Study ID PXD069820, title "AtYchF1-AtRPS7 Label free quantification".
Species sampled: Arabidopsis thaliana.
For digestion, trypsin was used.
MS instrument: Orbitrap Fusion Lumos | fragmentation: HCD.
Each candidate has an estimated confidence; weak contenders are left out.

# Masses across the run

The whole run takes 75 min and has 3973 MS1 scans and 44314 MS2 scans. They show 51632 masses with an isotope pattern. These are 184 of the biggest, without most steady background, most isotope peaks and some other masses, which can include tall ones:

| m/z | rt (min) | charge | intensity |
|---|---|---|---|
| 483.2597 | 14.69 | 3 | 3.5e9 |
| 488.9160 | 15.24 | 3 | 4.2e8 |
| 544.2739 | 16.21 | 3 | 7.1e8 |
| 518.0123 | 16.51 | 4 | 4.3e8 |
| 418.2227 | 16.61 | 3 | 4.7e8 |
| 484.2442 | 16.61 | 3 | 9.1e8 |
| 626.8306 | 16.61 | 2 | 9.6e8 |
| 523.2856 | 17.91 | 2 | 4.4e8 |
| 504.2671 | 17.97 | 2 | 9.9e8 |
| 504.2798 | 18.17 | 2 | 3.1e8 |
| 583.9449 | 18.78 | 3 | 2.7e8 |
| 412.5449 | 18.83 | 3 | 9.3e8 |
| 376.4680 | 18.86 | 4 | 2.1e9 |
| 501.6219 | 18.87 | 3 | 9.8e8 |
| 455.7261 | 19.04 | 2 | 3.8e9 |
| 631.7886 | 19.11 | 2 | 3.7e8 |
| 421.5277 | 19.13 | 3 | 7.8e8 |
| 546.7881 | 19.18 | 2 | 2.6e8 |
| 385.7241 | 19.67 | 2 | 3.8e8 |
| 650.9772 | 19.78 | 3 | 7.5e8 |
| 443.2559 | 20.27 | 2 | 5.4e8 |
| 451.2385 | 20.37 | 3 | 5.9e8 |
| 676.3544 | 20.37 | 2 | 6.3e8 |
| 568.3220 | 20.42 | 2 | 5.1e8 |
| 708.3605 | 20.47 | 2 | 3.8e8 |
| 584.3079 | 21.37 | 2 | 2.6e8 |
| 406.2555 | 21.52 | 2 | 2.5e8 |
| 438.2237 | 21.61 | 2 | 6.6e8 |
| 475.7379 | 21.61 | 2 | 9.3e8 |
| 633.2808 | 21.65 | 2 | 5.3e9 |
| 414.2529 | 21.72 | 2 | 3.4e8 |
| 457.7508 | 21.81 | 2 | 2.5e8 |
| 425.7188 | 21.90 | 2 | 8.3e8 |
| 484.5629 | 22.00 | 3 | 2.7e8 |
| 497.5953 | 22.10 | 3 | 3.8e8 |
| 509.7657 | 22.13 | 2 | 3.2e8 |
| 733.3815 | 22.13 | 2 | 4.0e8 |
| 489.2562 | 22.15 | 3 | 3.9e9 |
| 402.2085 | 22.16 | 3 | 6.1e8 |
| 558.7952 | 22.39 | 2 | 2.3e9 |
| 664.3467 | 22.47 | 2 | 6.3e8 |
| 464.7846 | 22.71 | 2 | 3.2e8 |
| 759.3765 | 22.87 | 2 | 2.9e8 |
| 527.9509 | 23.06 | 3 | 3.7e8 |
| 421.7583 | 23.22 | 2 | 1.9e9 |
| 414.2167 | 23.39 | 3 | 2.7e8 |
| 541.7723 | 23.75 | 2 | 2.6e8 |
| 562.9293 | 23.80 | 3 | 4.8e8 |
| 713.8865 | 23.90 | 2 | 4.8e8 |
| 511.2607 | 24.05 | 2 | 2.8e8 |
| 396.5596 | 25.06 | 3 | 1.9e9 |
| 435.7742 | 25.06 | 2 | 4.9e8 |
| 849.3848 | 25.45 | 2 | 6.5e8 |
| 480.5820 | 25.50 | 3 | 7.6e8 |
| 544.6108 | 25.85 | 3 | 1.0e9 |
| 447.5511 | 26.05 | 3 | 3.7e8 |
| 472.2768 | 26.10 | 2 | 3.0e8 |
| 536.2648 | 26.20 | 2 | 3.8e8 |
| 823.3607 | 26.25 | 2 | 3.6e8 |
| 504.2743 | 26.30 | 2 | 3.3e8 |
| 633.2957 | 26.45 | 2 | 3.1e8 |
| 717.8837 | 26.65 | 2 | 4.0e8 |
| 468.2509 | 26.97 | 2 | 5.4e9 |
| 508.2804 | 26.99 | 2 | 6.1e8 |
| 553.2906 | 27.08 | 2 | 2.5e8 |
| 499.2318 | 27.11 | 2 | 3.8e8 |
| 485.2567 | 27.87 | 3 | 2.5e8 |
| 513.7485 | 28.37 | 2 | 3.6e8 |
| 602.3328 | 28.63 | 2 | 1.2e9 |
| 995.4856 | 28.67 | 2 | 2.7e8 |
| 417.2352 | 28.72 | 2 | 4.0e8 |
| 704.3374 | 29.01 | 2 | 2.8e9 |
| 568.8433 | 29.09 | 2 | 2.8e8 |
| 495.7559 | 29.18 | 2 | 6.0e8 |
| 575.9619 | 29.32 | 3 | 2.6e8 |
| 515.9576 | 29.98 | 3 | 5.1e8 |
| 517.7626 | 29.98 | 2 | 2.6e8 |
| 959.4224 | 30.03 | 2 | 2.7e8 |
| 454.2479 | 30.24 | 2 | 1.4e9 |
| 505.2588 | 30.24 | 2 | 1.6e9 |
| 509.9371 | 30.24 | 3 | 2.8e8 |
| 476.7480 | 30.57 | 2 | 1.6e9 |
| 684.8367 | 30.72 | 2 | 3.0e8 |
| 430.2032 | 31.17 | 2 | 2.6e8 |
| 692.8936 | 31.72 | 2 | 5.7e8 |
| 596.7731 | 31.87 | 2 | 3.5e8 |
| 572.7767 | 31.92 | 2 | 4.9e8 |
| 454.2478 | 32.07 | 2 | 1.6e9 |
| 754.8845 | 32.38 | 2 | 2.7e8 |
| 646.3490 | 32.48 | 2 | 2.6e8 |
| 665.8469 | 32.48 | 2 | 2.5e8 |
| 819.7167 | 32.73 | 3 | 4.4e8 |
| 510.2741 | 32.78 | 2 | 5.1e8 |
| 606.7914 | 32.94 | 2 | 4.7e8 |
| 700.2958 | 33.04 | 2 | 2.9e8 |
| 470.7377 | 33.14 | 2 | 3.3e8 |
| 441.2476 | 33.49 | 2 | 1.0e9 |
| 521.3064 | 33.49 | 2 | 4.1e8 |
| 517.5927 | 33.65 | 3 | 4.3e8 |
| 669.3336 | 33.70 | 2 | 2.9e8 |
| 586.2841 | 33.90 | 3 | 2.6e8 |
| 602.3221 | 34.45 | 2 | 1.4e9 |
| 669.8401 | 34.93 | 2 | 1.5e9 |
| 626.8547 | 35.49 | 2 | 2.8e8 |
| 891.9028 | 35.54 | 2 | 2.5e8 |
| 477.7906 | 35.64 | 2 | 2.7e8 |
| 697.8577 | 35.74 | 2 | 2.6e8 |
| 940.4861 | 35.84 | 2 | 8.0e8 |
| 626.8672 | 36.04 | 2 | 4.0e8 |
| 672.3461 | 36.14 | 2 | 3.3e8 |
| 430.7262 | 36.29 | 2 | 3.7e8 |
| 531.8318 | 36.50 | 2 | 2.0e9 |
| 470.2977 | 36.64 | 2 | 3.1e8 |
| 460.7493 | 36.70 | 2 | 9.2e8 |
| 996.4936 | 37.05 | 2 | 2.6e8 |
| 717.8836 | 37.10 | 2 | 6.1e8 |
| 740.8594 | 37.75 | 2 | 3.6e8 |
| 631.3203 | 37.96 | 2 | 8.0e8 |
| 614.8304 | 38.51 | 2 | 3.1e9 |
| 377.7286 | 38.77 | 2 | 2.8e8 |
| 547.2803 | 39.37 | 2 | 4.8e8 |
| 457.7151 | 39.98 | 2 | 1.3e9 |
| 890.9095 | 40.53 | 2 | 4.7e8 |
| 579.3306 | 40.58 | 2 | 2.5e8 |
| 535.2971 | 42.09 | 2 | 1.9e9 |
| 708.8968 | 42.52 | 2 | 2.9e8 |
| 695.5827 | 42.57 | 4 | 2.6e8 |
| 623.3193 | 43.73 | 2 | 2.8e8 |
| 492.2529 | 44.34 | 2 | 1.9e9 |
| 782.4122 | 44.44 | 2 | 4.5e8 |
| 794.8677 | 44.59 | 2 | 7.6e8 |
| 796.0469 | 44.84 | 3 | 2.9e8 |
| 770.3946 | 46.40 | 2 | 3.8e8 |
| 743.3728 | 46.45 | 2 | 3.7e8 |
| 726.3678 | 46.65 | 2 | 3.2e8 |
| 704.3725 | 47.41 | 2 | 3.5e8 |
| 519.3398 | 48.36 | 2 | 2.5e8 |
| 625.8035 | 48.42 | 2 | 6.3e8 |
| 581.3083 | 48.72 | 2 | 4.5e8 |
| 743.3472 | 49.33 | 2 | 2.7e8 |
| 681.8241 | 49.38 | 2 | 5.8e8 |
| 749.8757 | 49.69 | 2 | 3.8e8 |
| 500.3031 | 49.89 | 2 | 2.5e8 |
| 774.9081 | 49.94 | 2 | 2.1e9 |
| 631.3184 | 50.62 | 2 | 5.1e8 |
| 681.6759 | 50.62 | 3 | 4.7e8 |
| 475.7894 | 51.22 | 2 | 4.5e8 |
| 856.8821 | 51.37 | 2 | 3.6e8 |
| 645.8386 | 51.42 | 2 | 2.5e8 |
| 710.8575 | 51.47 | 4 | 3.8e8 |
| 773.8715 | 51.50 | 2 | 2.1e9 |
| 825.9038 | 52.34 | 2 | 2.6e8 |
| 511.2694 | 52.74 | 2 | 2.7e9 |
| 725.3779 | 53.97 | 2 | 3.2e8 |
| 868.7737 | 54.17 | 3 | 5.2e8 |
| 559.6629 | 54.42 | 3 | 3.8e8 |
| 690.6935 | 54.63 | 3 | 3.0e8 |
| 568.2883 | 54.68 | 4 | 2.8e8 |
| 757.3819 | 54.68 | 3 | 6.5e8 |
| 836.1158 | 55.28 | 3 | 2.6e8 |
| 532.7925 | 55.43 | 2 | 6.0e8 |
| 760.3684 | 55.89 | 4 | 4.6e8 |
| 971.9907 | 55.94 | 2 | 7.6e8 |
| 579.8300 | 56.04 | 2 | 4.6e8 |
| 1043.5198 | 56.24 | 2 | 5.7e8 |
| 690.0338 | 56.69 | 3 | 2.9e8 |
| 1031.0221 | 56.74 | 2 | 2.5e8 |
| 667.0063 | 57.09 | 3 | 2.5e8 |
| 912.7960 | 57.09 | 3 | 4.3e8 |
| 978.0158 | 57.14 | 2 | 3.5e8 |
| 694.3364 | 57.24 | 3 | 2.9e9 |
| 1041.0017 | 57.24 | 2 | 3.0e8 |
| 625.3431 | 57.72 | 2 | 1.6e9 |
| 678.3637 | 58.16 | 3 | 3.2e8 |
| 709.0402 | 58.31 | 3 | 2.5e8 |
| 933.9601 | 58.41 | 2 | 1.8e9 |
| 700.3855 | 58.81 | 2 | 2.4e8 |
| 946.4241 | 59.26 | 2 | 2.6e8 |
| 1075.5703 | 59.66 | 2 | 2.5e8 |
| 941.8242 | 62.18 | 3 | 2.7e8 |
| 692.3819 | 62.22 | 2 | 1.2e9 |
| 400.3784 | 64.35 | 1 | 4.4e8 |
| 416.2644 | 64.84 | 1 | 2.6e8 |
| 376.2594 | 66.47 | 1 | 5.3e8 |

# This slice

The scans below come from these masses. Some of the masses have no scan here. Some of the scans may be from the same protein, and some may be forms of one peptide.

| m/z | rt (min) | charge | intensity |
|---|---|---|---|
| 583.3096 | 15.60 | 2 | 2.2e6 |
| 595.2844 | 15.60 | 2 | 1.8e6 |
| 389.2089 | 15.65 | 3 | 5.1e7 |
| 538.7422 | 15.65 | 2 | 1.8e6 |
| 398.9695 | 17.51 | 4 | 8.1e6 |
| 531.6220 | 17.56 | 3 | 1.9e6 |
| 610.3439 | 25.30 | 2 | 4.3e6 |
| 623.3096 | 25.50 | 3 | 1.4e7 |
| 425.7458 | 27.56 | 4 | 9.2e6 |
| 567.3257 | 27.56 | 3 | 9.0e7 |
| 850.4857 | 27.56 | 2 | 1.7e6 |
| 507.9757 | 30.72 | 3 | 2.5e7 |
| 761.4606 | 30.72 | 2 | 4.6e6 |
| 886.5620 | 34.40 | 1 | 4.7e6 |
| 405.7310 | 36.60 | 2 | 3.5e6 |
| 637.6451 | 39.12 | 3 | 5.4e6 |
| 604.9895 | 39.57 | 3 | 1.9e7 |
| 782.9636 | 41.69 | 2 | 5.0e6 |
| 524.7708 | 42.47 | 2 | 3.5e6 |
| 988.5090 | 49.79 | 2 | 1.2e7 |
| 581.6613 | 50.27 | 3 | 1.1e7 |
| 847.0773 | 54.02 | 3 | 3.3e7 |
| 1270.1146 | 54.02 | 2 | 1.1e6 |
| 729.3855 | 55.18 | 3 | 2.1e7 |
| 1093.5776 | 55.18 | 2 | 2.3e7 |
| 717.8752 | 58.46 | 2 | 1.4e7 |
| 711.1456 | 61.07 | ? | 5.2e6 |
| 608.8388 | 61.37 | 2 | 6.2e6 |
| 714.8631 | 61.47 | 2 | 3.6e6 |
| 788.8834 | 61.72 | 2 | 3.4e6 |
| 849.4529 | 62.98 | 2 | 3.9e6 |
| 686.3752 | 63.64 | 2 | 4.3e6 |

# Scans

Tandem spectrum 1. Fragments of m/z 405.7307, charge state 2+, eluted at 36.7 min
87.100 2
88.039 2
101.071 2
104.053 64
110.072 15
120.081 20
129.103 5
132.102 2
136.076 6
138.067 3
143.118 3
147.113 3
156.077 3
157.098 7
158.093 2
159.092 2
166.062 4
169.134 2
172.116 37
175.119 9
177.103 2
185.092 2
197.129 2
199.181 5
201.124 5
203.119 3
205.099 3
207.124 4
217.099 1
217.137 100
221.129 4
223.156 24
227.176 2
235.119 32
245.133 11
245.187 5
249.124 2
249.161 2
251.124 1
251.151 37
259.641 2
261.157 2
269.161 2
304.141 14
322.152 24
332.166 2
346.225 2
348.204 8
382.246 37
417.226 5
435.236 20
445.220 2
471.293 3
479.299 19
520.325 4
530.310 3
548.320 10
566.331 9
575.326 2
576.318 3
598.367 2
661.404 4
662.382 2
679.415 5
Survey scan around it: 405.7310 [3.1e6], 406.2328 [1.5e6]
Peaks accounted for:
132.102: y1 +L
245.187: y2 +I
382.246: y3 +H
479.299: y4 +P
566.331: y5 +S
679.415: y6 +L
245.133: b2 +ML
332.166: b3 +S
227.176: y2-H2O
548.320: y5-H2O
661.404: y6-H2O
217.137: a2
157.098: internal SP-CO
185.092: internal SP
201.124: internal LS
207.124: internal PH-CO
223.156: internal HI-CO
235.119: internal PH
251.151: internal HI
304.141: internal SPH-H2O
322.152: internal SPH
348.204: internal PHI
435.236: internal LSPH
104.053: imm M
110.072: imm H
Proposed peptide: MLSPHIL
ID confidence: 99%
Could also be: -

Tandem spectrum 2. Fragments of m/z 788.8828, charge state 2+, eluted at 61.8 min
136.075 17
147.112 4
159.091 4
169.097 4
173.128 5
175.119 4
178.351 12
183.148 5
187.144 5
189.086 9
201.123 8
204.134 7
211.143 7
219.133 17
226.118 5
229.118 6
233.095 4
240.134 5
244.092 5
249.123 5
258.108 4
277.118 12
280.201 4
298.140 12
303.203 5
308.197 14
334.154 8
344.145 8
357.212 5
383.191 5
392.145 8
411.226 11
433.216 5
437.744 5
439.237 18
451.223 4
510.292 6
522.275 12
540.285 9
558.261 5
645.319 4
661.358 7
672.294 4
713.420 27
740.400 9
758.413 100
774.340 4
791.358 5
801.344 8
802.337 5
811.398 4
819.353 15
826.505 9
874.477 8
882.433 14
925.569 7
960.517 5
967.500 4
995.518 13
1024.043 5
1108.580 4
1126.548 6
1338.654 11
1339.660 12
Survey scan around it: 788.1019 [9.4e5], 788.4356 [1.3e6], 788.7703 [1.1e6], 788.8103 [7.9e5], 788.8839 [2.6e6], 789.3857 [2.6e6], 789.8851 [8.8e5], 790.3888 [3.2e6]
Peaks accounted for:
219.133: y2 +SL
451.223: y4 +MT
661.358: y6 +PI
758.413: y7 +P
277.118: b2 +FE
392.145: b3 +D
819.353: b7
1126.548: b10 +PPI
201.123: y2-H2O
433.216: y4-H2O
740.400: y7-H2O
801.344: b7-H2O
249.123: a2
791.358: a7
308.197: internal LPP
439.237: internal PPIM
540.285: internal PPIMT
Proposed peptide: FEDQEGLPPIMTSL
ID confidence: 90%
Could also be: -

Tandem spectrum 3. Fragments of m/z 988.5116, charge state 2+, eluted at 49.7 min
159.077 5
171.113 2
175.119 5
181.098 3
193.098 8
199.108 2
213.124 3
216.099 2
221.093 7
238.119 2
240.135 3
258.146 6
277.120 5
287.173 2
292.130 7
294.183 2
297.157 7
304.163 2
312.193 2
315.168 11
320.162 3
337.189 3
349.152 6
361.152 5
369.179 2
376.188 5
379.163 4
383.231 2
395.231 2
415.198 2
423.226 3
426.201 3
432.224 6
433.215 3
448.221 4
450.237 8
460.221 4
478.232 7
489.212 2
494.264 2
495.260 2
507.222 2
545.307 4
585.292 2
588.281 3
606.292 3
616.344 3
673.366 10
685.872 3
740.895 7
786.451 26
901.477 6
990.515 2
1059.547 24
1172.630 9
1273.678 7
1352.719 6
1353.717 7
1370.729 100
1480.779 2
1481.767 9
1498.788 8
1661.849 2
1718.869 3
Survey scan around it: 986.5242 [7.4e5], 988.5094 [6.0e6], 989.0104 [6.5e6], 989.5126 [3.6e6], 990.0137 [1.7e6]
Peaks accounted for:
175.119: y1 +R
304.163: y2 +E
432.224: y3 +Q
545.307: y4 +L
616.344: y5 +A
673.366: y6 +G
786.451: y7 +L
901.477: y8 +D
1059.547: y10 +AS
1172.630: y11 +L
1273.678: y12 +T
1370.729: y13 +P
685.872: y13²⁺
1498.788: y14 +Q
1661.849: y15 +Y
1718.869: y16 +G
159.077: b2 +SA
258.146: b3 +V
315.168: b4 +G
478.232: b5 +Y
606.292: b6 +Q
415.198: y3-NH3
1352.719: y13-H2O
1353.717: y13-NH3
1480.779: y14-H2O
1481.767: y14-NH3
740.895: y14-H2O²⁺
240.135: b3-H2O
297.157: b4-H2O
460.221: b5-H2O
588.281: b6-H2O
287.173: a4
450.237: a5
171.113: internal AV
181.098: internal PT-H2O
193.098: internal GY-CO
199.108: internal PT
221.093: internal GY
292.130: internal YQ
294.183: internal PTL-H2O
312.193: internal PTL
320.162: internal VGY
349.152: internal GYQ
383.231: internal PTLA
448.221: internal VGYQ
585.292: internal PTLASD
Proposed peptide: SAVGYQPTLASDLGALQER
ID confidence: 99%
Could also be: -

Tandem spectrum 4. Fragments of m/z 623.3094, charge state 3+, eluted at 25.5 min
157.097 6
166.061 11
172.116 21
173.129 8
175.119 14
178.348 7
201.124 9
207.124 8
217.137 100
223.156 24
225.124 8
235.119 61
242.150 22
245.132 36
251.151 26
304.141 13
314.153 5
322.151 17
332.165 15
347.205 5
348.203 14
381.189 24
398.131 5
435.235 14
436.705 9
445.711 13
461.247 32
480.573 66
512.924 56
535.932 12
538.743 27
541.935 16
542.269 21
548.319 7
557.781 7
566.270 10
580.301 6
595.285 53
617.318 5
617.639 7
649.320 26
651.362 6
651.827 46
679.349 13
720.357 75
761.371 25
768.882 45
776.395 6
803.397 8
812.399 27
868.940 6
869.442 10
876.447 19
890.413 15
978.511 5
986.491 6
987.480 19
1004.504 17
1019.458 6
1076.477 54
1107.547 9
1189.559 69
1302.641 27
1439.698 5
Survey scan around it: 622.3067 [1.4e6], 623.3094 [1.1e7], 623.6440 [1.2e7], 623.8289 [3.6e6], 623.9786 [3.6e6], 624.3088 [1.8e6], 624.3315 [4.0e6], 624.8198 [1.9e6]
Relative to scan 1, this peptide measures about 1057.46 Da heavier. Shared peaks include that scan's b2 and b3. Moved by the same mass: that scan's y1 to 1189.559 (y10 here), y2 to 1302.641 (y11 here), y3 to 1439.698 (y12 here).
Peaks accounted for:
175.119: y1 +R
347.205: y3 +TA
461.247: y4 +N
761.371: y6 +HY
381.189: y6²⁺
890.413: y7 +E
445.711: y7²⁺
1019.458: y8 +E
1076.477: y9 +G
538.743: y9²⁺
1189.559: y10 +L
595.285: y10²⁺
1302.641: y11 +I
651.827: y11²⁺
1439.698: y12 +H
720.357: y12²⁺
768.882: y13²⁺ +P
512.924: y13³⁺
812.399: y14²⁺ +S
541.935: y14³⁺
868.940: y15²⁺ +L
245.132: b2 +ML
332.165: b3 +S
978.511: b9
1107.547: b10 +E
436.705: y7-H2O²⁺
803.397: y14-H2O²⁺
314.153: b3-H2O
217.137: a2
617.639: precursor-NH3³⁺
173.129: internal LS-CO
201.124: internal LS
207.124: internal PH-CO
223.156: internal HI-CO
235.119: internal PH
251.151: internal HI
304.141: internal SPH-H2O
322.151: internal SPH
348.203: internal PHI
435.235: internal LSPH
542.269: y14³⁺ iso1
869.442: y15²⁺ iso1
Proposed peptide: MLSPHILGEEHYNTAR
ID confidence: 99%
Could also be: -

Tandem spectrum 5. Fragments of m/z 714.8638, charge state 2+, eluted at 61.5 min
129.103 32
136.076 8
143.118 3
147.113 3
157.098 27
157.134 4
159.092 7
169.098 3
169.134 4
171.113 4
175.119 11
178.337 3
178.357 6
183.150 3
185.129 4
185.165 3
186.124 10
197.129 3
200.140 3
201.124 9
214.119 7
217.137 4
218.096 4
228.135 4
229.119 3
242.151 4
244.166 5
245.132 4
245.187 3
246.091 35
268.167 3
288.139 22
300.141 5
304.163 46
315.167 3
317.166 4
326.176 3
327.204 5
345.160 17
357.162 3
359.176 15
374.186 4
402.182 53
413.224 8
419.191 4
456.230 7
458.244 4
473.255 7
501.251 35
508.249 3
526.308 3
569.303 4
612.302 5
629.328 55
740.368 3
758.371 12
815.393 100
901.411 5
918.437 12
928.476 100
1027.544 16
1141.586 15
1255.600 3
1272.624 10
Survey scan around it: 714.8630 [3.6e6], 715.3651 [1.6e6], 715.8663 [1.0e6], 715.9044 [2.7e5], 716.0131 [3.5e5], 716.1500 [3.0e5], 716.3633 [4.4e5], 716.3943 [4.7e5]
Peaks accounted for:
175.119: y1 +R
304.163: y2 +E
419.191: y3 +D
629.328: y5 +PI
758.371: y6 +E
815.393: y7 +G
928.476: y8 +L
1027.544: y9 +V
1141.586: y10 +N
1272.624: y11 +M
157.098: b1 +[Carbamyl]-I
288.139: b2 +M
402.182: b3 +N
501.251: b4 +V
612.302: y5-NH3
456.230: y8-NH3²⁺
1255.600: y11-NH3
129.103: a1
374.186: a3
473.255: a4
143.118: internal LG-CO
171.113: internal LG
186.124: internal NV-CO
201.124: internal ID-CO
214.119: internal NV
218.096: internal MN-CO
229.119: internal ID
246.091: internal MN
327.204: internal NVL
345.160: internal MNV
458.244: internal MNVL
Proposed peptide: [Carbamyl]-IMNVLGEPIDER
ID confidence: 90%
Could also be: -

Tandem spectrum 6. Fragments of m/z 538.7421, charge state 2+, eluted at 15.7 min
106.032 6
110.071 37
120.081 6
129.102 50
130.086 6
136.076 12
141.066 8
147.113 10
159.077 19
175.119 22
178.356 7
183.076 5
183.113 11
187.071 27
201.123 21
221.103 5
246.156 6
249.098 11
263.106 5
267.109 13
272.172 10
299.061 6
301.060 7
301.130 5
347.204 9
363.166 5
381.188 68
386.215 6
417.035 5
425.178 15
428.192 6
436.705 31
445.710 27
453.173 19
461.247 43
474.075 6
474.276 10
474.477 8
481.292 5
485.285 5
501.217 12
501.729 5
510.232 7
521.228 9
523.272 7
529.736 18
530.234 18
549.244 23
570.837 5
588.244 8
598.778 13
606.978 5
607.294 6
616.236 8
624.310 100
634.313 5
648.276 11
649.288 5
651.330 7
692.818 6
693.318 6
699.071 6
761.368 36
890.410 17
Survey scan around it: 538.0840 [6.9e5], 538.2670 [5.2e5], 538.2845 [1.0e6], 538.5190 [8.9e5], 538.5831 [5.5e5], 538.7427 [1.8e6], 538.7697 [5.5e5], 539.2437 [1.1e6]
Against scan 4, this peptide measures about 791.44 Da lighter. The peaks in common include scan 4's y1, y3, y4, y6, y6²⁺, y7 and y7²⁺. Moved by the same mass: scan 4's b9 to 187.071 (b2 here).
Peaks accounted for:
175.119: y1 +R
246.156: y2 +A
347.204: y3 +T
461.247: y4 +N
624.310: y5 +Y
761.368: y6 +H
381.188: y6²⁺
890.410: y7 +E
445.710: y7²⁺
510.232: y8²⁺ +E
187.071: b2 +GE
453.173: b4 +EH
616.236: b5 +Y
436.705: y7-H2O²⁺
159.077: a2
425.178: a4
588.244: a5
529.736: precursor-H2O²⁺
530.234: precursor-NH3²⁺
249.098: internal EH-H2O
267.109: internal EH
301.130: internal HY
110.071: imm H
136.076: imm Y
Proposed peptide: GEEHYNTAR
ID confidence: 99%
Could also be: -

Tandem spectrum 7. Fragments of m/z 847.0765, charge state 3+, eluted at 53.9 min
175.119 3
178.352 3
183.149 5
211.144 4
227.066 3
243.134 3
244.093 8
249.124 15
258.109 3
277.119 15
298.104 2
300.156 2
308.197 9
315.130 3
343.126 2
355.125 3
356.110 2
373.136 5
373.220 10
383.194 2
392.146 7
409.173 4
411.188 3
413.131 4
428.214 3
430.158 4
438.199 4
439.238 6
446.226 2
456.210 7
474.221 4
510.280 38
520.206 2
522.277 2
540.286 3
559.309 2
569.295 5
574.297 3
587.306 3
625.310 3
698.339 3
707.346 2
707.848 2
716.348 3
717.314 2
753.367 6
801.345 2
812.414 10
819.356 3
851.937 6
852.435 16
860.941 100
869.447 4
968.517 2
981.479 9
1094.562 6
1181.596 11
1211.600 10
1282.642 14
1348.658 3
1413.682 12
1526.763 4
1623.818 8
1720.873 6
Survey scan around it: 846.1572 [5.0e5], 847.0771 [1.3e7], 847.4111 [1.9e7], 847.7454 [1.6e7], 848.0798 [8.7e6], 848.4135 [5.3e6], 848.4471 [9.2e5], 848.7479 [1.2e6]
Against scan 2, the neutral mass is about 962.46 Da heavier. Recurring here: that scan's b2, b3 and b7. Shifted by that mass: scan 2's y2 to 1181.596 (y10 here), y4 to 1413.682 (y12 here), y6 to 1623.818 (y14 here), y7 to 1720.873 (y15 here).
Peaks accounted for:
175.119: y1 +R
373.220: y3 +PT
510.280: y4 +H
625.310: y5 +D
753.367: y6 +Q
852.435: y7 +V
981.479: y8 +E
1094.562: y9 +L
1181.596: y10 +S
1282.642: y11 +T
1413.682: y12 +M
707.346: y12²⁺
1526.763: y13 +I
1623.818: y14 +P
812.414: y14²⁺
1720.873: y15 +P
860.941: y15²⁺
277.119: b2 +FE
392.146: b3 +D
520.206: b4 +Q
819.356: b7 +EGL
698.339: y12-H2O²⁺
851.937: y15-H2O²⁺
801.345: b7-H2O
249.124: a2
183.149: internal LP-CO
211.144: internal LP
243.134: internal LE
244.093: internal DQ
258.109: internal QE
300.156: internal EGL
308.197: internal LPP
315.130: internal QEG
355.125: internal EDQ-H2O
373.136: internal EDQ
428.214: internal QEGL
430.158: internal DQEG
439.238: internal PPIM
540.286: internal PPIMT
707.848: y12²⁺ iso1
Proposed peptide: FEDQEGLPPIMTSLEVQDHPTR
ID confidence: 99%
Could also be: -

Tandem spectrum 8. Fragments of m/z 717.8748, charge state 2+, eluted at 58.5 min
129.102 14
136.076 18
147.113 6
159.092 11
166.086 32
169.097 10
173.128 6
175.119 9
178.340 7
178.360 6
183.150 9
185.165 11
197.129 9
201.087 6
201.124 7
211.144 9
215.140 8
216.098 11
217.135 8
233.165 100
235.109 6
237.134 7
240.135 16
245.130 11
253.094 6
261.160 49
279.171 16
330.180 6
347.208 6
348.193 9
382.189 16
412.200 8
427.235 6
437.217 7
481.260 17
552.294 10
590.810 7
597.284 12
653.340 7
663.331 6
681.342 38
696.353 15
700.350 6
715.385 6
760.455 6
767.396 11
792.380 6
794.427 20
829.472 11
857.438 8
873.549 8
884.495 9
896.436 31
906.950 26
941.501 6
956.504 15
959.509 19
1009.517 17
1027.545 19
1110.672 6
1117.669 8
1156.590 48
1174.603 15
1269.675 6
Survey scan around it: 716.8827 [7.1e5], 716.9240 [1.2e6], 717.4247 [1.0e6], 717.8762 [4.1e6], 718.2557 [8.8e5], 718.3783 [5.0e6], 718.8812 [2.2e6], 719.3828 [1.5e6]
Peaks accounted for:
166.086: y1 +F
279.171: y2 +I
715.385: y6
959.509: y8 +PF
1174.603: y10 +SQ
261.160: b2 +FL
348.193: b3 +S
857.438: b7
956.504: b8 +V
1027.545: b9 +A
1156.590: b10 +E
1269.675: b11 +I
941.501: y8-H2O
330.180: b3-H2O
233.165: a2
173.128: internal LS-CO
201.087: internal AE
201.124: internal LS
216.098: internal SQ
217.135: internal PF-CO
237.134: internal HV
245.130: internal PF
382.189: internal PFH
437.217: internal HVAE
481.260: internal PFHV
552.294: internal PFHVA
681.342: internal PFHVAE
Proposed peptide: FLSQPFHVAEIF
ID confidence: 99%
Could also be: -

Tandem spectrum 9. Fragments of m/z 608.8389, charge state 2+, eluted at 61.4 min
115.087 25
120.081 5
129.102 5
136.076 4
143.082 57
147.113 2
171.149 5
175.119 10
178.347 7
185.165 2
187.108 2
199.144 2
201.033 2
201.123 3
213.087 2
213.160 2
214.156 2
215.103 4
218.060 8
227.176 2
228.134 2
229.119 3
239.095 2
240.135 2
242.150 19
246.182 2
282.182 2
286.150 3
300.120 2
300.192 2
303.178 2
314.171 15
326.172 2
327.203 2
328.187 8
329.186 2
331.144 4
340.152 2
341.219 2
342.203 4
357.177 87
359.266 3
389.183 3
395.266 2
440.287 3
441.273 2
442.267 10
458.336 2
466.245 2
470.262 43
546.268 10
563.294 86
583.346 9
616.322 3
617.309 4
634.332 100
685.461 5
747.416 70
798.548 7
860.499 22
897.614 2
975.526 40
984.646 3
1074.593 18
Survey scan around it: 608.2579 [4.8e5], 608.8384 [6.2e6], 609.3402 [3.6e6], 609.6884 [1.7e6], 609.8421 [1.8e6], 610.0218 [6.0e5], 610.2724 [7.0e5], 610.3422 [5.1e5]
Peaks accounted for:
175.119: y1 +R
303.178: y2 +Q
466.245: y3 +Y
563.294: y4 +P
634.332: y5 +A
747.416: y6 +L
860.499: y7 +L
975.526: y8 +D
1074.593: y9 +V
143.082: b1 +[Carbamyl]-V
242.150: b2 +V
357.177: b3 +D
470.262: b4 +L
583.346: b5 +L
286.150: y2-NH3
546.268: y4-NH3
617.309: y5-NH3
115.087: a1
214.156: a2
442.267: a4
187.108: internal VD-CO
201.123: internal DL-CO
215.103: internal VD
227.176: internal LL
229.119: internal DL
282.182: internal LAP
328.187: internal VDL
342.203: internal DLL
389.183: internal PYQ
395.266: internal LLAP
441.273: internal VDLL
136.076: imm Y
Proposed peptide: [Carbamyl]-VVDLLAPYQR
ID confidence: 90%
Could also be: -

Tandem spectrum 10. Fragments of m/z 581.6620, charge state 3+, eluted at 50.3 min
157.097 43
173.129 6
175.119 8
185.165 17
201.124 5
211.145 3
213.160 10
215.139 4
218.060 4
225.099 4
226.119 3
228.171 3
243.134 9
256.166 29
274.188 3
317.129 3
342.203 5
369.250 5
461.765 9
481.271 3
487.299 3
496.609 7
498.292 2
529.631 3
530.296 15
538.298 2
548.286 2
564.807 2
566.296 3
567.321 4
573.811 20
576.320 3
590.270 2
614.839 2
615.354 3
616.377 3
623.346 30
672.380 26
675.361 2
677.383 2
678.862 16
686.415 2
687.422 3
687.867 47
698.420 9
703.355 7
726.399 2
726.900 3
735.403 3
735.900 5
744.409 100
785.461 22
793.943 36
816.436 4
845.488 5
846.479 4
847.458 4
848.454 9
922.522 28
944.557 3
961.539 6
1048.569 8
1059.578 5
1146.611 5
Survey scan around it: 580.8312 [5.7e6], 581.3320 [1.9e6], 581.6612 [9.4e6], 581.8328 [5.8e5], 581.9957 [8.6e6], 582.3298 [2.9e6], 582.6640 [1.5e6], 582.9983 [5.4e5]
Peaks accounted for:
175.119: y1 +R
274.188: y2 +V
487.299: y4 +NV
615.354: y5 +Q
672.380: y6 +G
785.461: y7 +L
922.522: y8 +H
461.765: y8²⁺
1059.578: y9 +H
530.296: y9²⁺
1146.611: y10 +S
573.811: y10²⁺
623.346: y11²⁺ +V
687.867: y12²⁺ +E
744.409: y13²⁺ +L
496.609: y13³⁺
793.943: y14²⁺ +V
529.631: y14³⁺
157.097: b1 +[Carbamyl]-L
256.166: b2 +V
369.250: b3 +L
498.292: b4 +E
564.807: b10²⁺
735.403: b13²⁺ +QNV
678.862: y12-H2O²⁺
735.900: y13-NH3²⁺
726.399: b13-H2O²⁺
228.171: a2
185.165: internal VL-CO
213.160: internal VL
215.139: internal LE-CO
225.099: internal SH
243.134: internal LE
342.203: internal VLE
726.900: b13-H2O²⁺ iso1
Proposed peptide: [Carbamyl]-LVLEVSHHLGQNVVR
ID confidence: 85%
Could also be: -

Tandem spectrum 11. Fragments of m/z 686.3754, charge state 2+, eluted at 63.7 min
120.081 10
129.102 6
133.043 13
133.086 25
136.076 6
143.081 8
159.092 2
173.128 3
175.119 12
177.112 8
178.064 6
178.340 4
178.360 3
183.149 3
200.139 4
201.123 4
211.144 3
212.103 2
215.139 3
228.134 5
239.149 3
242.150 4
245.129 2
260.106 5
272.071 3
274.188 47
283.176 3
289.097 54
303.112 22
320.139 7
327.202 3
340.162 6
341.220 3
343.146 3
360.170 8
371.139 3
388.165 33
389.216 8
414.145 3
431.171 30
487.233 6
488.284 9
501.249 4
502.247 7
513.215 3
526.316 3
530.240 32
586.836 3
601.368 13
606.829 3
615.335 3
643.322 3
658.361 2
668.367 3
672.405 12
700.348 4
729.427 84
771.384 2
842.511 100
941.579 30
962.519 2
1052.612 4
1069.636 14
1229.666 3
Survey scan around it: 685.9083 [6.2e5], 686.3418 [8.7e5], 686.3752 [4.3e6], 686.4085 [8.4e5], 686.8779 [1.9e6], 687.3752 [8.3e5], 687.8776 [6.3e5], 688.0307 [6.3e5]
Peaks accounted for:
175.119: y1 +R
274.188: y2 +V
389.216: y3 +D
488.284: y4 +V
601.368: y5 +I
672.405: y6 +A
729.427: y7 +G
842.511: y8 +I
941.579: y9 +V
1069.636: y10 +Q
1229.666: y11 +C[Carbamidomethyl]
615.335: y11²⁺
143.081: b1 +[Carbamyl]-V
303.112: b2 +C[Carbamidomethyl]
431.171: b3 +Q
530.240: b4 +V
643.322: b5 +I
700.348: b6 +G
771.384: b7 +A
1052.612: y10-NH3
526.316: y10-H2O²⁺
606.829: y11-NH3²⁺
414.145: b3-NH3
513.215: b4-NH3
502.247: a4
200.139: internal QV-CO
228.134: internal QV
242.150: internal IGA
289.097: internal C[Carbamidomethyl]Q
341.220: internal QVI
388.165: internal C[Carbamidomethyl]QV
501.249: internal C[Carbamidomethyl]QVI
133.043: imm C(cam)
Proposed peptide: [Carbamyl]-VC[Carbamidomethyl]QVIGAIVDVR
ID confidence: 80%
Could also be: -

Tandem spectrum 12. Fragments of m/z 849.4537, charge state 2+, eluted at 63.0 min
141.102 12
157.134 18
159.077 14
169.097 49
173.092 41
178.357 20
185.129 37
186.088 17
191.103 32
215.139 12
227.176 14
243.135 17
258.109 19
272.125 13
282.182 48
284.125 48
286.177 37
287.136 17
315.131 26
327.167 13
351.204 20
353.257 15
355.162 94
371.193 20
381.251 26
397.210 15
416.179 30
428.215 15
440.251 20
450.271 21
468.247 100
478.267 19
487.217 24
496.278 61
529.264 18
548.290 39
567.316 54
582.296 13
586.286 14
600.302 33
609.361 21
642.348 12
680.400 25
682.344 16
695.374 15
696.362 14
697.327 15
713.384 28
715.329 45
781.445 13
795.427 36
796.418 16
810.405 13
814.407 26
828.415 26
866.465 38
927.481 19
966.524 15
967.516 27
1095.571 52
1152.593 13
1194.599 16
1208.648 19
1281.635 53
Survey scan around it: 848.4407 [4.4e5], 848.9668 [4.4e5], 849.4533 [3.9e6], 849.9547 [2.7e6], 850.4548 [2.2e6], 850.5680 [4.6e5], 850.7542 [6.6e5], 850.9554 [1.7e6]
Peaks accounted for:
191.103: y2 +AT
284.125: b3 +DAP
355.162: b4 +A
468.247: b5 +L
567.316: b6 +V
682.344: b7 +D
795.427: b8 +L
866.465: b9 +A
967.516: b10 +T
1152.593: b12 +GQ
1281.635: b13 +E
173.092: y2-H2O
286.177: y3-H2O
713.384: y7-H2O
159.077: a2
327.167: a4
440.251: a5
282.182: internal PAL
287.136: internal TGQ
315.131: internal GQE
371.193: internal QEI
381.251: internal PALV
416.179: internal TGQE
428.215: internal GQEI
496.278: internal PALVD
609.361: internal PALVDL
Proposed peptide: DAPALVDLATGQEILAT
ID confidence: 98%
Could also be: -

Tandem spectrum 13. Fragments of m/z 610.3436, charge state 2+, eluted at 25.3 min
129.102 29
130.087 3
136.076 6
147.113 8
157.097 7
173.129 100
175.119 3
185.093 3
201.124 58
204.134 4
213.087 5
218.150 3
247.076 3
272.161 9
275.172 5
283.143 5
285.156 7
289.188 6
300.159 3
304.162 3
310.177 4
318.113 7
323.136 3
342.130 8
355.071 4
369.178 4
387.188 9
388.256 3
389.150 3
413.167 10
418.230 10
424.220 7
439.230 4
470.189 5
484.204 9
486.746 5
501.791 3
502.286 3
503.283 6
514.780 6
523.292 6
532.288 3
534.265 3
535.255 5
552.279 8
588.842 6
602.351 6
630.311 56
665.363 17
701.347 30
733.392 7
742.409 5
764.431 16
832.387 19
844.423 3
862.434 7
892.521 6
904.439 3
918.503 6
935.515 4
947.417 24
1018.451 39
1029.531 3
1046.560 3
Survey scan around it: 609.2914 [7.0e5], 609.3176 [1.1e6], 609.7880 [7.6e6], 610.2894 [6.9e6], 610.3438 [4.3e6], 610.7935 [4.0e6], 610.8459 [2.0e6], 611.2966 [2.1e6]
Peaks accounted for:
147.113: y1 +K
310.177: y2 +Y
424.220: y3 +N
552.279: y4 +Q
665.363: y5 +L
764.431: y6 +V
157.097: b2 +GV
285.156: b3 +Q
130.087: y1-NH3
534.265: y4-H2O
535.255: y4-NH3
918.503: y7-NH3
1046.560: y8-NH3
439.230: b4-NH3
129.102: a2
136.076: imm Y
Proposed peptide: GVQK[Carbamyl]VLQNYK
ID confidence: 90%
Could also be: -

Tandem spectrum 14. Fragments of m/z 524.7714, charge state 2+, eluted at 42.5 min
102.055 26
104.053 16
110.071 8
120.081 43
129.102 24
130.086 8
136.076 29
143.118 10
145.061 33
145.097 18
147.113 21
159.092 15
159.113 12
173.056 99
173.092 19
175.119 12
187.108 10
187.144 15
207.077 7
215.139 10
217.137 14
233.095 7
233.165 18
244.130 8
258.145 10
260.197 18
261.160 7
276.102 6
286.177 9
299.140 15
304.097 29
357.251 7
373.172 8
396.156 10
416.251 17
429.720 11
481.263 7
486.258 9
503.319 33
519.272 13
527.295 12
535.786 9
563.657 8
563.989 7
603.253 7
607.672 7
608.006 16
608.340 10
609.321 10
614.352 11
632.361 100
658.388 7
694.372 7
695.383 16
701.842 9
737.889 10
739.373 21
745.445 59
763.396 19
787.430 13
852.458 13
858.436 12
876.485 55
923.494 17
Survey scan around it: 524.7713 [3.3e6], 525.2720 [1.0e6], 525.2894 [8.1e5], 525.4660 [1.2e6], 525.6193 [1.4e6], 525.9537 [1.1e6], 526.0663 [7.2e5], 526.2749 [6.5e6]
Peaks accounted for:
147.113: y1 +K
260.197: y2 +I
503.319: y5 +SGV
632.361: y6 +E
745.445: y7 +I
876.485: y8 +M
173.056: b1 +[Carbamyl]-E
304.097: b2 +M
129.102: y1-H2O
130.086: y1-NH3
614.352: y6-H2O
145.061: a1
276.102: a2
244.130: internal SGV
373.172: internal ESGV
102.055: imm E
104.053: imm M
Proposed peptide: [Carbamyl]-EMIESGVIK
ID confidence: 90%
Could also be: -

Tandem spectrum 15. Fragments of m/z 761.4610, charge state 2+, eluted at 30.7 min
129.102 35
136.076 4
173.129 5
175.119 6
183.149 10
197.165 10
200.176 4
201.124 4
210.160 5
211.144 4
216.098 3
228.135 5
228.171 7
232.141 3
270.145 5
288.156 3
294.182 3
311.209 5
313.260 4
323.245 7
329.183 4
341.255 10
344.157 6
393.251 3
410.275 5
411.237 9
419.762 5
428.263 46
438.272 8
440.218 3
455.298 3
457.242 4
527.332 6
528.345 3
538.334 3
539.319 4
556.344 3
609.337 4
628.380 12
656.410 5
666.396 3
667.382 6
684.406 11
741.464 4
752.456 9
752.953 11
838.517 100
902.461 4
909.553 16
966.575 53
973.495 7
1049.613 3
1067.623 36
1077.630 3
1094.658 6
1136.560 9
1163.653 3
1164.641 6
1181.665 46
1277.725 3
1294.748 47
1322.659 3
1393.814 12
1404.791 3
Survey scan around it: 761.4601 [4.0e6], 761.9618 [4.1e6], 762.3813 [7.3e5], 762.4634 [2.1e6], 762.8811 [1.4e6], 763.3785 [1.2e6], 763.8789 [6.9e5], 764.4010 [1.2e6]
Peaks accounted for:
175.119: y1 +R
232.141: y2 +G
428.263: y4 +PV
527.332: y5 +V
628.380: y6 +T
741.464: y7 +I
838.517: y8 +P
419.762: y8²⁺
909.553: y9 +A
966.575: y10 +G
1067.623: y11 +T
1181.665: y12 +N
1294.748: y13 +L
1393.814: y14 +V
228.171: b2 +KV
341.255: b3 +L
455.298: b4 +N
556.344: b5 +T
684.406: b7 +GA
1094.658: b11
411.237: y4-NH3
1049.613: y11-H2O
1163.653: y12-H2O
1164.641: y12-NH3
1277.725: y13-NH3
210.160: b2-H2O
211.144: b2-NH3
323.245: b3-H2O
438.272: b4-NH3
538.334: b5-H2O
539.319: b5-NH3
666.396: b7-H2O
667.382: b7-NH3
1077.630: b11-NH3
200.176: a2
313.260: a3
656.410: a7
752.456: precursor-H2O²⁺
752.953: precursor-NH3²⁺
173.129: internal TV-CO
201.124: internal TV
216.098: internal NT
228.135: internal LN
329.183: internal LNT
344.157: internal NTGA
Proposed peptide: KVLNTGAPITVPVGR
ID confidence: 99%
Could also be: -

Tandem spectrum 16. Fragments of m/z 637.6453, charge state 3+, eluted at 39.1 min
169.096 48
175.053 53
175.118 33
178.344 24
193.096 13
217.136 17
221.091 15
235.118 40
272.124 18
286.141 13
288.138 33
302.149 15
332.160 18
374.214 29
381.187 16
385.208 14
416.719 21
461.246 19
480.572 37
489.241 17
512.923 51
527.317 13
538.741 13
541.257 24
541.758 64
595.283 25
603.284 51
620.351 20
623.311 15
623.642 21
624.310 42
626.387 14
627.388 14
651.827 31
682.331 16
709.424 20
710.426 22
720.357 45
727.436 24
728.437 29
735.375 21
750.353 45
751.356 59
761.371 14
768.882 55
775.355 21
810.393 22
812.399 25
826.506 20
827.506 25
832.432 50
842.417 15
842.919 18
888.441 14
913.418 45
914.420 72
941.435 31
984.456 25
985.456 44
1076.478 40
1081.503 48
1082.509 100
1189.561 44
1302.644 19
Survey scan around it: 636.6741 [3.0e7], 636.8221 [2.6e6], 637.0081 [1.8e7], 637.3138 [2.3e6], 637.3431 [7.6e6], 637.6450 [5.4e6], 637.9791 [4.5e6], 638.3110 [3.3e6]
Relative to scan 4, the neutral mass is about 43.01 Da heavier. Shared peaks include scan 4's y10, y10²⁺, y11, y11²⁺, y12²⁺, y13²⁺, y13³⁺ and y14²⁺. Moved by the same mass: that scan's b2 to 288.138.
Peaks accounted for:
175.118: y1 +R
461.246: y4 +NTA
624.310: y5 +Y
761.371: y6 +H
381.187: y6²⁺
1076.478: y9 +GEE
538.741: y9²⁺
1189.561: y10 +L
595.283: y10²⁺
1302.644: y11 +I
651.827: y11²⁺
720.357: y12²⁺ +H
768.882: y13²⁺ +P
512.923: y13³⁺
812.399: y14²⁺ +S
175.053: b1 +[Carbamyl]-M
288.138: b2 +L
Proposed peptide: [Carbamyl]-MLSPHILGEEHYNTAR
ID confidence: 90%
Could also be: -

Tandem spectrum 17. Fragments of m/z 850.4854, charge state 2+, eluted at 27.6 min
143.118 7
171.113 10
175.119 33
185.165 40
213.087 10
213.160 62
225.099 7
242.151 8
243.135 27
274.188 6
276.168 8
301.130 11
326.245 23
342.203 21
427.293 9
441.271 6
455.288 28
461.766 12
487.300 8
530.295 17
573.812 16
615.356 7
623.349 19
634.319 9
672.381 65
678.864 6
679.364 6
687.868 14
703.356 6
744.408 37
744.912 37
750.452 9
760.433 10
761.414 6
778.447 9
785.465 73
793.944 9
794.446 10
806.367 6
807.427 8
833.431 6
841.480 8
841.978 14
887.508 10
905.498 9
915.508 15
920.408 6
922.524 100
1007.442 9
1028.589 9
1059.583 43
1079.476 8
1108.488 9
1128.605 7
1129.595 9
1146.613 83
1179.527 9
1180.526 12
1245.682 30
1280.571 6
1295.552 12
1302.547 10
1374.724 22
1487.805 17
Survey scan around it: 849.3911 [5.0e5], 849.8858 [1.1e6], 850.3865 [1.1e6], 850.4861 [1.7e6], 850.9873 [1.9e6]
Compared with scan 10, the neutral mass is about 43.01 Da lighter. The peaks in common include that scan's y9, y9²⁺, y10, y10²⁺, y11²⁺, y12²⁺, y13²⁺ and y14²⁺. Shifted by that mass: that scan's b2 to 213.160, b3 to 326.245, b4 to 455.288.
Peaks accounted for:
175.119: y1 +R
274.188: y2 +V
487.300: y4 +NV
615.356: y5 +Q
672.381: y6 +G
785.465: y7 +L
922.524: y8 +H
461.766: y8²⁺
1059.583: y9 +H
530.295: y9²⁺
1146.613: y10 +S
573.812: y10²⁺
1245.682: y11 +V
623.349: y11²⁺
1374.724: y12 +E
687.868: y12²⁺
1487.805: y13 +L
744.408: y13²⁺
793.944: y14²⁺ +V
213.160: b2 +LV
326.245: b3 +L
455.288: b4 +E
778.447: b7 +VSH
915.508: b8 +H
1028.589: b9 +L
905.498: y8-NH3
1128.605: y10-H2O
1129.595: y10-NH3
678.864: y12-H2O²⁺
760.433: b7-H2O
185.165: a2
427.293: a4
750.452: a7
887.508: a8
841.480: precursor-H2O²⁺
841.978: precursor-NH3²⁺
143.118: internal LG-CO
171.113: internal LG
225.099: internal SH
243.135: internal LE
342.203: internal VLE
441.271: internal VLEV
679.364: y12-H2O²⁺ iso1
744.912: y13²⁺ iso1
794.446: y14²⁺ iso1
Proposed peptide: LVLEVSHHLGQNVVR
ID confidence: 99%
Could also be: -

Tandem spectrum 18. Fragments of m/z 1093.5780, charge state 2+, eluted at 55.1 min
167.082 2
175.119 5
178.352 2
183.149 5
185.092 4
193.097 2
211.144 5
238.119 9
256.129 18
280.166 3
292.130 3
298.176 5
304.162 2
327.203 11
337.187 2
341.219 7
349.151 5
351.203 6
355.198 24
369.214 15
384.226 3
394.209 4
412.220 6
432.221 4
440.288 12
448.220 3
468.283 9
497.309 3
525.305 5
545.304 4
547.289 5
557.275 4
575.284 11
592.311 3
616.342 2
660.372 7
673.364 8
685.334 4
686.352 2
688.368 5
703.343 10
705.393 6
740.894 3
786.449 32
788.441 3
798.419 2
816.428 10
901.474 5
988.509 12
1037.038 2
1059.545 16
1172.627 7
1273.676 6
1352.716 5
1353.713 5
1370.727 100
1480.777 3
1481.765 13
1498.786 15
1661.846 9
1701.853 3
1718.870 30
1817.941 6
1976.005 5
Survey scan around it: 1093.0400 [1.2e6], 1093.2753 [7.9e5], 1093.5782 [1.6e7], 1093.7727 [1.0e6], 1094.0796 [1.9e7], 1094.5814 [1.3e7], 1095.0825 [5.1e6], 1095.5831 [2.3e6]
Compared with scan 3, this peptide measures about 210.13 Da heavier. Shared peaks include scan 3's y8, y10, y11, y12, y13, y14, y15 and y16. Moved by the same mass: scan 3's b2 to 369.214 (b4 here), b3 to 468.283 (b5 here), b4 to 525.305 (b6 here), b5 to 688.368 (b7 here), b6 to 816.428 (b8 here).
Peaks accounted for:
175.119: y1 +R
304.162: y2 +E
432.221: y3 +Q
545.304: y4 +L
616.342: y5 +A
673.364: y6 +G
786.449: y7 +L
901.474: y8 +D
988.509: y9 +S
1059.545: y10 +A
1172.627: y11 +L
1273.676: y12 +T
1370.727: y13 +P
1498.786: y14 +Q
1661.846: y15 +Y
1718.870: y16 +G
1817.941: y17 +V
1976.005: y19 +SA
1037.038: y20²⁺ +P
211.144: b2 +IP
298.176: b3 +S
369.214: b4 +A
468.283: b5 +V
525.305: b6 +G
688.368: b7 +Y
816.428: b8 +Q
1352.716: y13-H2O
1353.713: y13-NH3
1480.777: y14-H2O
1481.765: y14-NH3
740.894: y14-H2O²⁺
1701.853: y16-NH3
280.166: b3-H2O
351.203: b4-H2O
798.419: b8-H2O
183.149: a2
341.219: a4
440.288: a5
497.309: a6
660.372: a7
167.082: internal PS-H2O
185.092: internal PS
238.119: internal PSA-H2O
256.129: internal PSA
292.130: internal YQ
349.151: internal GYQ
355.198: internal PSAV
412.220: internal PSAVG
448.220: internal VGYQ
575.284: internal PSAVGY
Proposed peptide: IPSAVGYQPTLASDLGALQER
ID confidence: 99%
Could also be: -

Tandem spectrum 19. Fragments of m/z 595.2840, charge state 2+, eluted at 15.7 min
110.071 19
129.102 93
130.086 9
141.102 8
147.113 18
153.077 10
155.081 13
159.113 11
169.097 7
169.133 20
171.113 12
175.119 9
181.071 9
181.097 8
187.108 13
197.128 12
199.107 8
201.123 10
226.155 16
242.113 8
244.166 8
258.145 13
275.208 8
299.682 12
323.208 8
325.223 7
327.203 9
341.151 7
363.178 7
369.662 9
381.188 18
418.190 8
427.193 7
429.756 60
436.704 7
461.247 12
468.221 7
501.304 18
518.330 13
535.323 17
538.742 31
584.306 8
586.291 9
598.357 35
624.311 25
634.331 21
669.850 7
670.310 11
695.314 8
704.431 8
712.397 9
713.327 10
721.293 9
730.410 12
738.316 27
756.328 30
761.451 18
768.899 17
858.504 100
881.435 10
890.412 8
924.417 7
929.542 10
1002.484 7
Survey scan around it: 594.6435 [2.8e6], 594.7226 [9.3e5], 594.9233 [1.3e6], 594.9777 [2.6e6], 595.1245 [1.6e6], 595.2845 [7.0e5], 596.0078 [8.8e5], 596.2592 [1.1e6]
Compared with scan 6, this peptide measures about 113.08 Da heavier. The peaks in common include that scan's y1, y4, y5, y6²⁺ and y7.
Peaks accounted for:
175.119: y1 +R
461.247: y4 +NTA
624.311: y5 +Y
381.188: y6²⁺ +H
890.412: y7 +E
538.742: y9²⁺ +GE
171.113: b2 +LG
436.704: y7-H2O²⁺
110.071: imm H
Proposed peptide: LGEEHYNTAR
ID confidence: 90%
Could also be: -

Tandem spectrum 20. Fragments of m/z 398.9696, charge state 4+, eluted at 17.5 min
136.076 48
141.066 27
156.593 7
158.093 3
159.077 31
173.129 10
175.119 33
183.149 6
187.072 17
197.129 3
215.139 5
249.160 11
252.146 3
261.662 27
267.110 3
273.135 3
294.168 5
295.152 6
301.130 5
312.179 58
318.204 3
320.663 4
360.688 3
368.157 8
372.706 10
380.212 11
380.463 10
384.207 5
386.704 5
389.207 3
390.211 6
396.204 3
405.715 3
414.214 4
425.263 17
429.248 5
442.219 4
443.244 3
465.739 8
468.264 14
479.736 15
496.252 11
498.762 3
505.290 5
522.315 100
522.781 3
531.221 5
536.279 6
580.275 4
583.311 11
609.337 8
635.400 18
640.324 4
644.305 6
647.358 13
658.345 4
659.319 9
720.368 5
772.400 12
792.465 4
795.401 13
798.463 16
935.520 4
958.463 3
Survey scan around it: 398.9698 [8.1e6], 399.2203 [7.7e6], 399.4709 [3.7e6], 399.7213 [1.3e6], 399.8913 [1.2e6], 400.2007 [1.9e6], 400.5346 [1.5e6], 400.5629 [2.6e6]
Peaks accounted for:
175.119: y1 +R
312.179: y2 +H
156.593: y2²⁺
425.263: y3 +I
522.315: y4 +P
261.662: y4²⁺
635.400: y5 +L
318.204: y5²⁺
798.463: y6 +Y
935.520: y7 +H
468.264: y7²⁺
583.311: y9²⁺ +TE
389.207: y9³⁺
647.358: y10²⁺ +K
187.072: b2 +GE
658.345: b6
795.401: b7 +H
958.463: b8 +Y
479.736: b8²⁺
536.279: b9²⁺ +L
158.093: y1-NH3
294.168: y2-H2O
295.152: y2-NH3
505.290: y4-NH3
159.077: a2
267.110: internal EH
273.135: internal HY-CO
301.130: internal HY
368.157: internal TEH
414.214: internal HYL
496.252: internal KTEH
531.221: internal TEHY
136.076: imm Y
Proposed peptide: GEIKTEHYLPIHR
ID confidence: 99%
Could also be: -

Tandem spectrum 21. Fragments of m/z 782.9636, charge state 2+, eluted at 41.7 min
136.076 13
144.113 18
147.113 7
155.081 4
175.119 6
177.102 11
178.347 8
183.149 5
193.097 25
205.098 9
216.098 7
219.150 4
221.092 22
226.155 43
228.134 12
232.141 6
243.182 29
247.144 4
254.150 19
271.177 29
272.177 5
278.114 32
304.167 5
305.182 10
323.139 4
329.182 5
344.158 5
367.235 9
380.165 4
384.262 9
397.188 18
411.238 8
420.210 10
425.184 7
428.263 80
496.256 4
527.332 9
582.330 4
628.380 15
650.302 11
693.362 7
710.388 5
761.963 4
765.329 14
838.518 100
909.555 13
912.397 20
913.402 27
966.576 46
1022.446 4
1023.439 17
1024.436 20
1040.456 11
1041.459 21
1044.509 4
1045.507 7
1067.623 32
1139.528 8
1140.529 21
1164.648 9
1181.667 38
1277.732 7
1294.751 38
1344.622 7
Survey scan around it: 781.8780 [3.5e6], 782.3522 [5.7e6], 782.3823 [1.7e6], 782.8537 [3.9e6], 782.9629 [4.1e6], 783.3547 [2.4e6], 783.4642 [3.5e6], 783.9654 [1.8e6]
Compared with scan 15, this peptide measures about 43.01 Da heavier. Recurring here: scan 15's y5, y6, y8, y9, y10, y11, y12 and y13. Moved by the same mass: that scan's b2 to 271.177, b3 to 384.262.
Peaks accounted for:
175.119: y1 +R
232.141: y2 +G
428.263: y4 +PV
527.332: y5 +V
628.380: y6 +T
838.518: y8 +PI
909.555: y9 +A
966.576: y10 +G
1067.623: y11 +T
1181.667: y12 +N
1294.751: y13 +L
271.177: b2 +[Carbamyl]-KV
384.262: b3 +L
411.238: y4-NH3
1164.648: y12-NH3
1277.732: y13-NH3
254.150: b2-NH3
367.235: b3-NH3
582.330: b5-NH3
710.388: b7-NH3
144.113: a1
243.182: a2
216.098: internal NT
228.134: internal LN
329.182: internal LNT
344.158: internal NTGA
Proposed peptide: [Carbamyl]-KVLNTGAPITVPVGR
ID confidence: 75%
Could also be: K[Carbamyl]VLNTGAPITVPVGR (confidence 15%)
These differ only in where the modification sits.

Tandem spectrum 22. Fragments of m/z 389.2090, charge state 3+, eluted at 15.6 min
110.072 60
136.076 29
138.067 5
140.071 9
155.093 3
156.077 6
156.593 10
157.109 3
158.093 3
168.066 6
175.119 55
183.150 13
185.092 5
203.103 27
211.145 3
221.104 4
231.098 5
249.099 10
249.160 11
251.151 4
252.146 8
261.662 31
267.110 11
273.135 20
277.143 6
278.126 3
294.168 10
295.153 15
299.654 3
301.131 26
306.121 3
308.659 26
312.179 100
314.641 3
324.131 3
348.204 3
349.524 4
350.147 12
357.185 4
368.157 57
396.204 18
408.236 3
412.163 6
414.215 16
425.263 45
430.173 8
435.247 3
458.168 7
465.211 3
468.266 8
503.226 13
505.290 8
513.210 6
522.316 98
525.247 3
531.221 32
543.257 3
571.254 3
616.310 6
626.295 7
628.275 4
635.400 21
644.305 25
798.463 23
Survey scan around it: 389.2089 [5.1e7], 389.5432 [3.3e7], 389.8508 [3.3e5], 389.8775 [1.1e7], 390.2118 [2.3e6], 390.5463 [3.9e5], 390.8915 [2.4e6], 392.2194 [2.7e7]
Relative to scan 20, the neutral mass is about 427.24 Da lighter. Recurring here: that scan's y2, y2²⁺, y3, y4, y4²⁺, y5, y6 and y7²⁺. Moved by the same mass: that scan's b6 to 231.098 (b2 here), b7 to 368.157 (b3 here), b8 to 531.221 (b4 here).
Peaks accounted for:
175.119: y1 +R
312.179: y2 +H
156.593: y2²⁺
425.263: y3 +I
522.316: y4 +P
261.662: y4²⁺
635.400: y5 +L
798.463: y6 +Y
468.266: y7²⁺ +H
231.098: b2 +TE
368.157: b3 +H
531.221: b4 +Y
644.305: b5 +L
157.109: y1-H2O
158.093: y1-NH3
294.168: y2-H2O
295.153: y2-NH3
408.236: y3-NH3
505.290: y4-NH3
350.147: b3-H2O
513.210: b4-H2O
626.295: b5-H2O
203.103: a2
503.226: a4
616.310: a5
183.150: internal LP-CO
211.145: internal LP
249.099: internal EH-H2O
251.151: internal IH
267.110: internal EH
273.135: internal HY-CO
301.131: internal HY
348.204: internal PIH
412.163: internal EHY-H2O
414.215: internal HYL
430.173: internal EHY
543.257: internal EHYL
110.072: imm H
136.076: imm Y
Proposed peptide: TEHYLPIHR
ID confidence: 99%
Could also be: -

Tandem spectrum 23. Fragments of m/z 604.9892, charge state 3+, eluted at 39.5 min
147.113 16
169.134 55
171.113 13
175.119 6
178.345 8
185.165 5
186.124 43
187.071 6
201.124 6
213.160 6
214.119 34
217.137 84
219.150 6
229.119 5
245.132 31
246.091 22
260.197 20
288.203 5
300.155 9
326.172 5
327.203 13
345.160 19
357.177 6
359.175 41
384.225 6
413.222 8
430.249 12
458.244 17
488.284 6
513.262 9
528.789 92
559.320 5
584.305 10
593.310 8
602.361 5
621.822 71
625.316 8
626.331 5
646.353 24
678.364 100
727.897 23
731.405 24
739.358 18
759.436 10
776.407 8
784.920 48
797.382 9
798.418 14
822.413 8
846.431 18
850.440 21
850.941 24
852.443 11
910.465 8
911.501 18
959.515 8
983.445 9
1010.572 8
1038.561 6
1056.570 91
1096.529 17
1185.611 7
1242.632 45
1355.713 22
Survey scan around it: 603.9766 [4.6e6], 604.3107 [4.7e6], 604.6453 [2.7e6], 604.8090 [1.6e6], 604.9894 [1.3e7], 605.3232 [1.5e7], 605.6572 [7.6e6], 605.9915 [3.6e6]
Peaks accounted for:
147.113: y1 +K
260.197: y2 +I
602.361: y5 +RGE
731.405: y6 +E
846.431: y7 +D
959.515: y8 +I
1056.570: y9 +P
528.789: y9²⁺
1185.611: y10 +E
593.310: y10²⁺
1242.632: y11 +G
621.822: y11²⁺
1355.713: y12 +L
678.364: y12²⁺
727.897: y13²⁺ +V
784.920: y14²⁺ +N
850.440: y15²⁺ +M
245.132: b2 +IM
359.175: b3 +N
458.244: b4 +V
1038.561: y9-H2O
584.305: y10-H2O²⁺
776.407: y14-NH3²⁺
217.137: a2
430.249: a4
171.113: internal LG
185.165: internal VL-CO
186.124: internal NV-CO
187.071: internal GE
201.124: internal ID-CO
213.160: internal VL
214.119: internal NV
229.119: internal ID
246.091: internal MN
300.155: internal LGE
326.172: internal PID
327.203: internal NVL
345.160: internal MNV
384.225: internal NVLG
850.941: y15²⁺ iso1
Proposed peptide: IMNVLGEPIDERGEIK
ID confidence: 99%
Could also be: -
Likely also present: VFDKDQNGFISAAELR, charge 3, m/z 603.98; its peaks: y1 175.119, y2 288.203, y4 488.284, y5 559.320, y6 646.353, y7 759.436

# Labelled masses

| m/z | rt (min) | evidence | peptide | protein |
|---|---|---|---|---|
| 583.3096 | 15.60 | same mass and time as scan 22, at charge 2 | TEHYLPIHR | At5g08670 (or a close relative) |
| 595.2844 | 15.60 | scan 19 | LGEEHYNTAR | At5g08670 (or a close relative) |
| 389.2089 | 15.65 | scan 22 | TEHYLPIHR | At5g08670 (or a close relative) |
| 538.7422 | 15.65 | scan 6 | GEEHYNTAR | At5g08670 (or a close relative) |
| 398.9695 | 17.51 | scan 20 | GEIKTEHYLPIHR | At5g08670 (or a close relative) |
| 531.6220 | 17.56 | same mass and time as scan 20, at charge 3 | GEIKTEHYLPIHR | At5g08670 (or a close relative) |
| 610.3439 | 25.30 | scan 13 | GVQK[Carbamyl]VLQNYK | At5g08670 (or a close relative) |
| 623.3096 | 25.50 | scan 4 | MLSPHILGEEHYNTAR | At5g08670 (or a close relative) |
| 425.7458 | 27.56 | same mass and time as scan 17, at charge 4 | LVLEVSHHLGQNVVR | At5g08670 (or a close relative) |
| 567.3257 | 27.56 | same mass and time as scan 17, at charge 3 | LVLEVSHHLGQNVVR | At5g08670 (or a close relative) |
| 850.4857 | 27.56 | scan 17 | LVLEVSHHLGQNVVR | At5g08670 (or a close relative) |
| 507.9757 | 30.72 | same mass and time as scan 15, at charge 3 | KVLNTGAPITVPVGR | At5g08670 (or a close relative) |
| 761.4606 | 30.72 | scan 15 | KVLNTGAPITVPVGR | At5g08670 (or a close relative) |
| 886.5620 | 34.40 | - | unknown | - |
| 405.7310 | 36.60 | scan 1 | MLSPHIL | At5g08670 (or a close relative) |
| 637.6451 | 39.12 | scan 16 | [Carbamyl]-MLSPHILGEEHYNTAR | At5g08670 (or a close relative) |
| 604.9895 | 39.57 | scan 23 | IMNVLGEPIDERGEIK | At5g08670 (or a close relative) |
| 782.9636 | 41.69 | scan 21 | [Carbamyl]-KVLNTGAPITVPVGR (site uncertain) | At5g08670 (or a close relative) |
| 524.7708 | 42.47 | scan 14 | [Carbamyl]-EMIESGVIK | At5g08670 (or a close relative) |
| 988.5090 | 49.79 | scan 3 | SAVGYQPTLASDLGALQER | At5g08670 (or a close relative) |
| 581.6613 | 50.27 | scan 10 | [Carbamyl]-LVLEVSHHLGQNVVR | At5g08670 (or a close relative) |
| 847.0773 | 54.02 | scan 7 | FEDQEGLPPIMTSLEVQDHPTR | At5g08670 (or a close relative) |
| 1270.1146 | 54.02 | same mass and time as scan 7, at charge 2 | FEDQEGLPPIMTSLEVQDHPTR | At5g08670 (or a close relative) |
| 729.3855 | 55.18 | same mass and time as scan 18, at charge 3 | IPSAVGYQPTLASDLGALQER | At5g08670 (or a close relative) |
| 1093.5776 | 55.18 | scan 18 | IPSAVGYQPTLASDLGALQER | At5g08670 (or a close relative) |
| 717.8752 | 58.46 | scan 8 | FLSQPFHVAEIF | At5g08670 (or a close relative) |
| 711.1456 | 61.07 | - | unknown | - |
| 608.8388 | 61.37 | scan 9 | [Carbamyl]-VVDLLAPYQR | At5g08670 (or a close relative) |
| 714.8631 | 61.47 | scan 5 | [Carbamyl]-IMNVLGEPIDER | At5g08670 (or a close relative) |
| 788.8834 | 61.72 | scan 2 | FEDQEGLPPIMTSL | At5g08670 (or a close relative) |
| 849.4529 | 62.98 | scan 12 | DAPALVDLATGQEILAT | At5g08670 (or a close relative) |
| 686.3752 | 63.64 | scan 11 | [Carbamyl]-VC[Carbamidomethyl]QVIGAIVDVR (uncertain) | At5g08670 (or a close relative), if the peptide is right |

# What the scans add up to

- Scans 1, 2, 3, 4, 5, 6, 7, 8, 9, 10, 12, 13, 14, 15, 16, 17, 18, 19, 20, 21, 22 and 23: 19 peptides of ATP synthase subunit beta-1, mitochondrial (At5g08670, P83483). These scans cover residues 98-134, 149-163, 169-210, 214-223, 274-282, 352-372, 434-459 and 490-501 of its 556 residues. Each could also come from a close relative. Scan 11 may belong here too.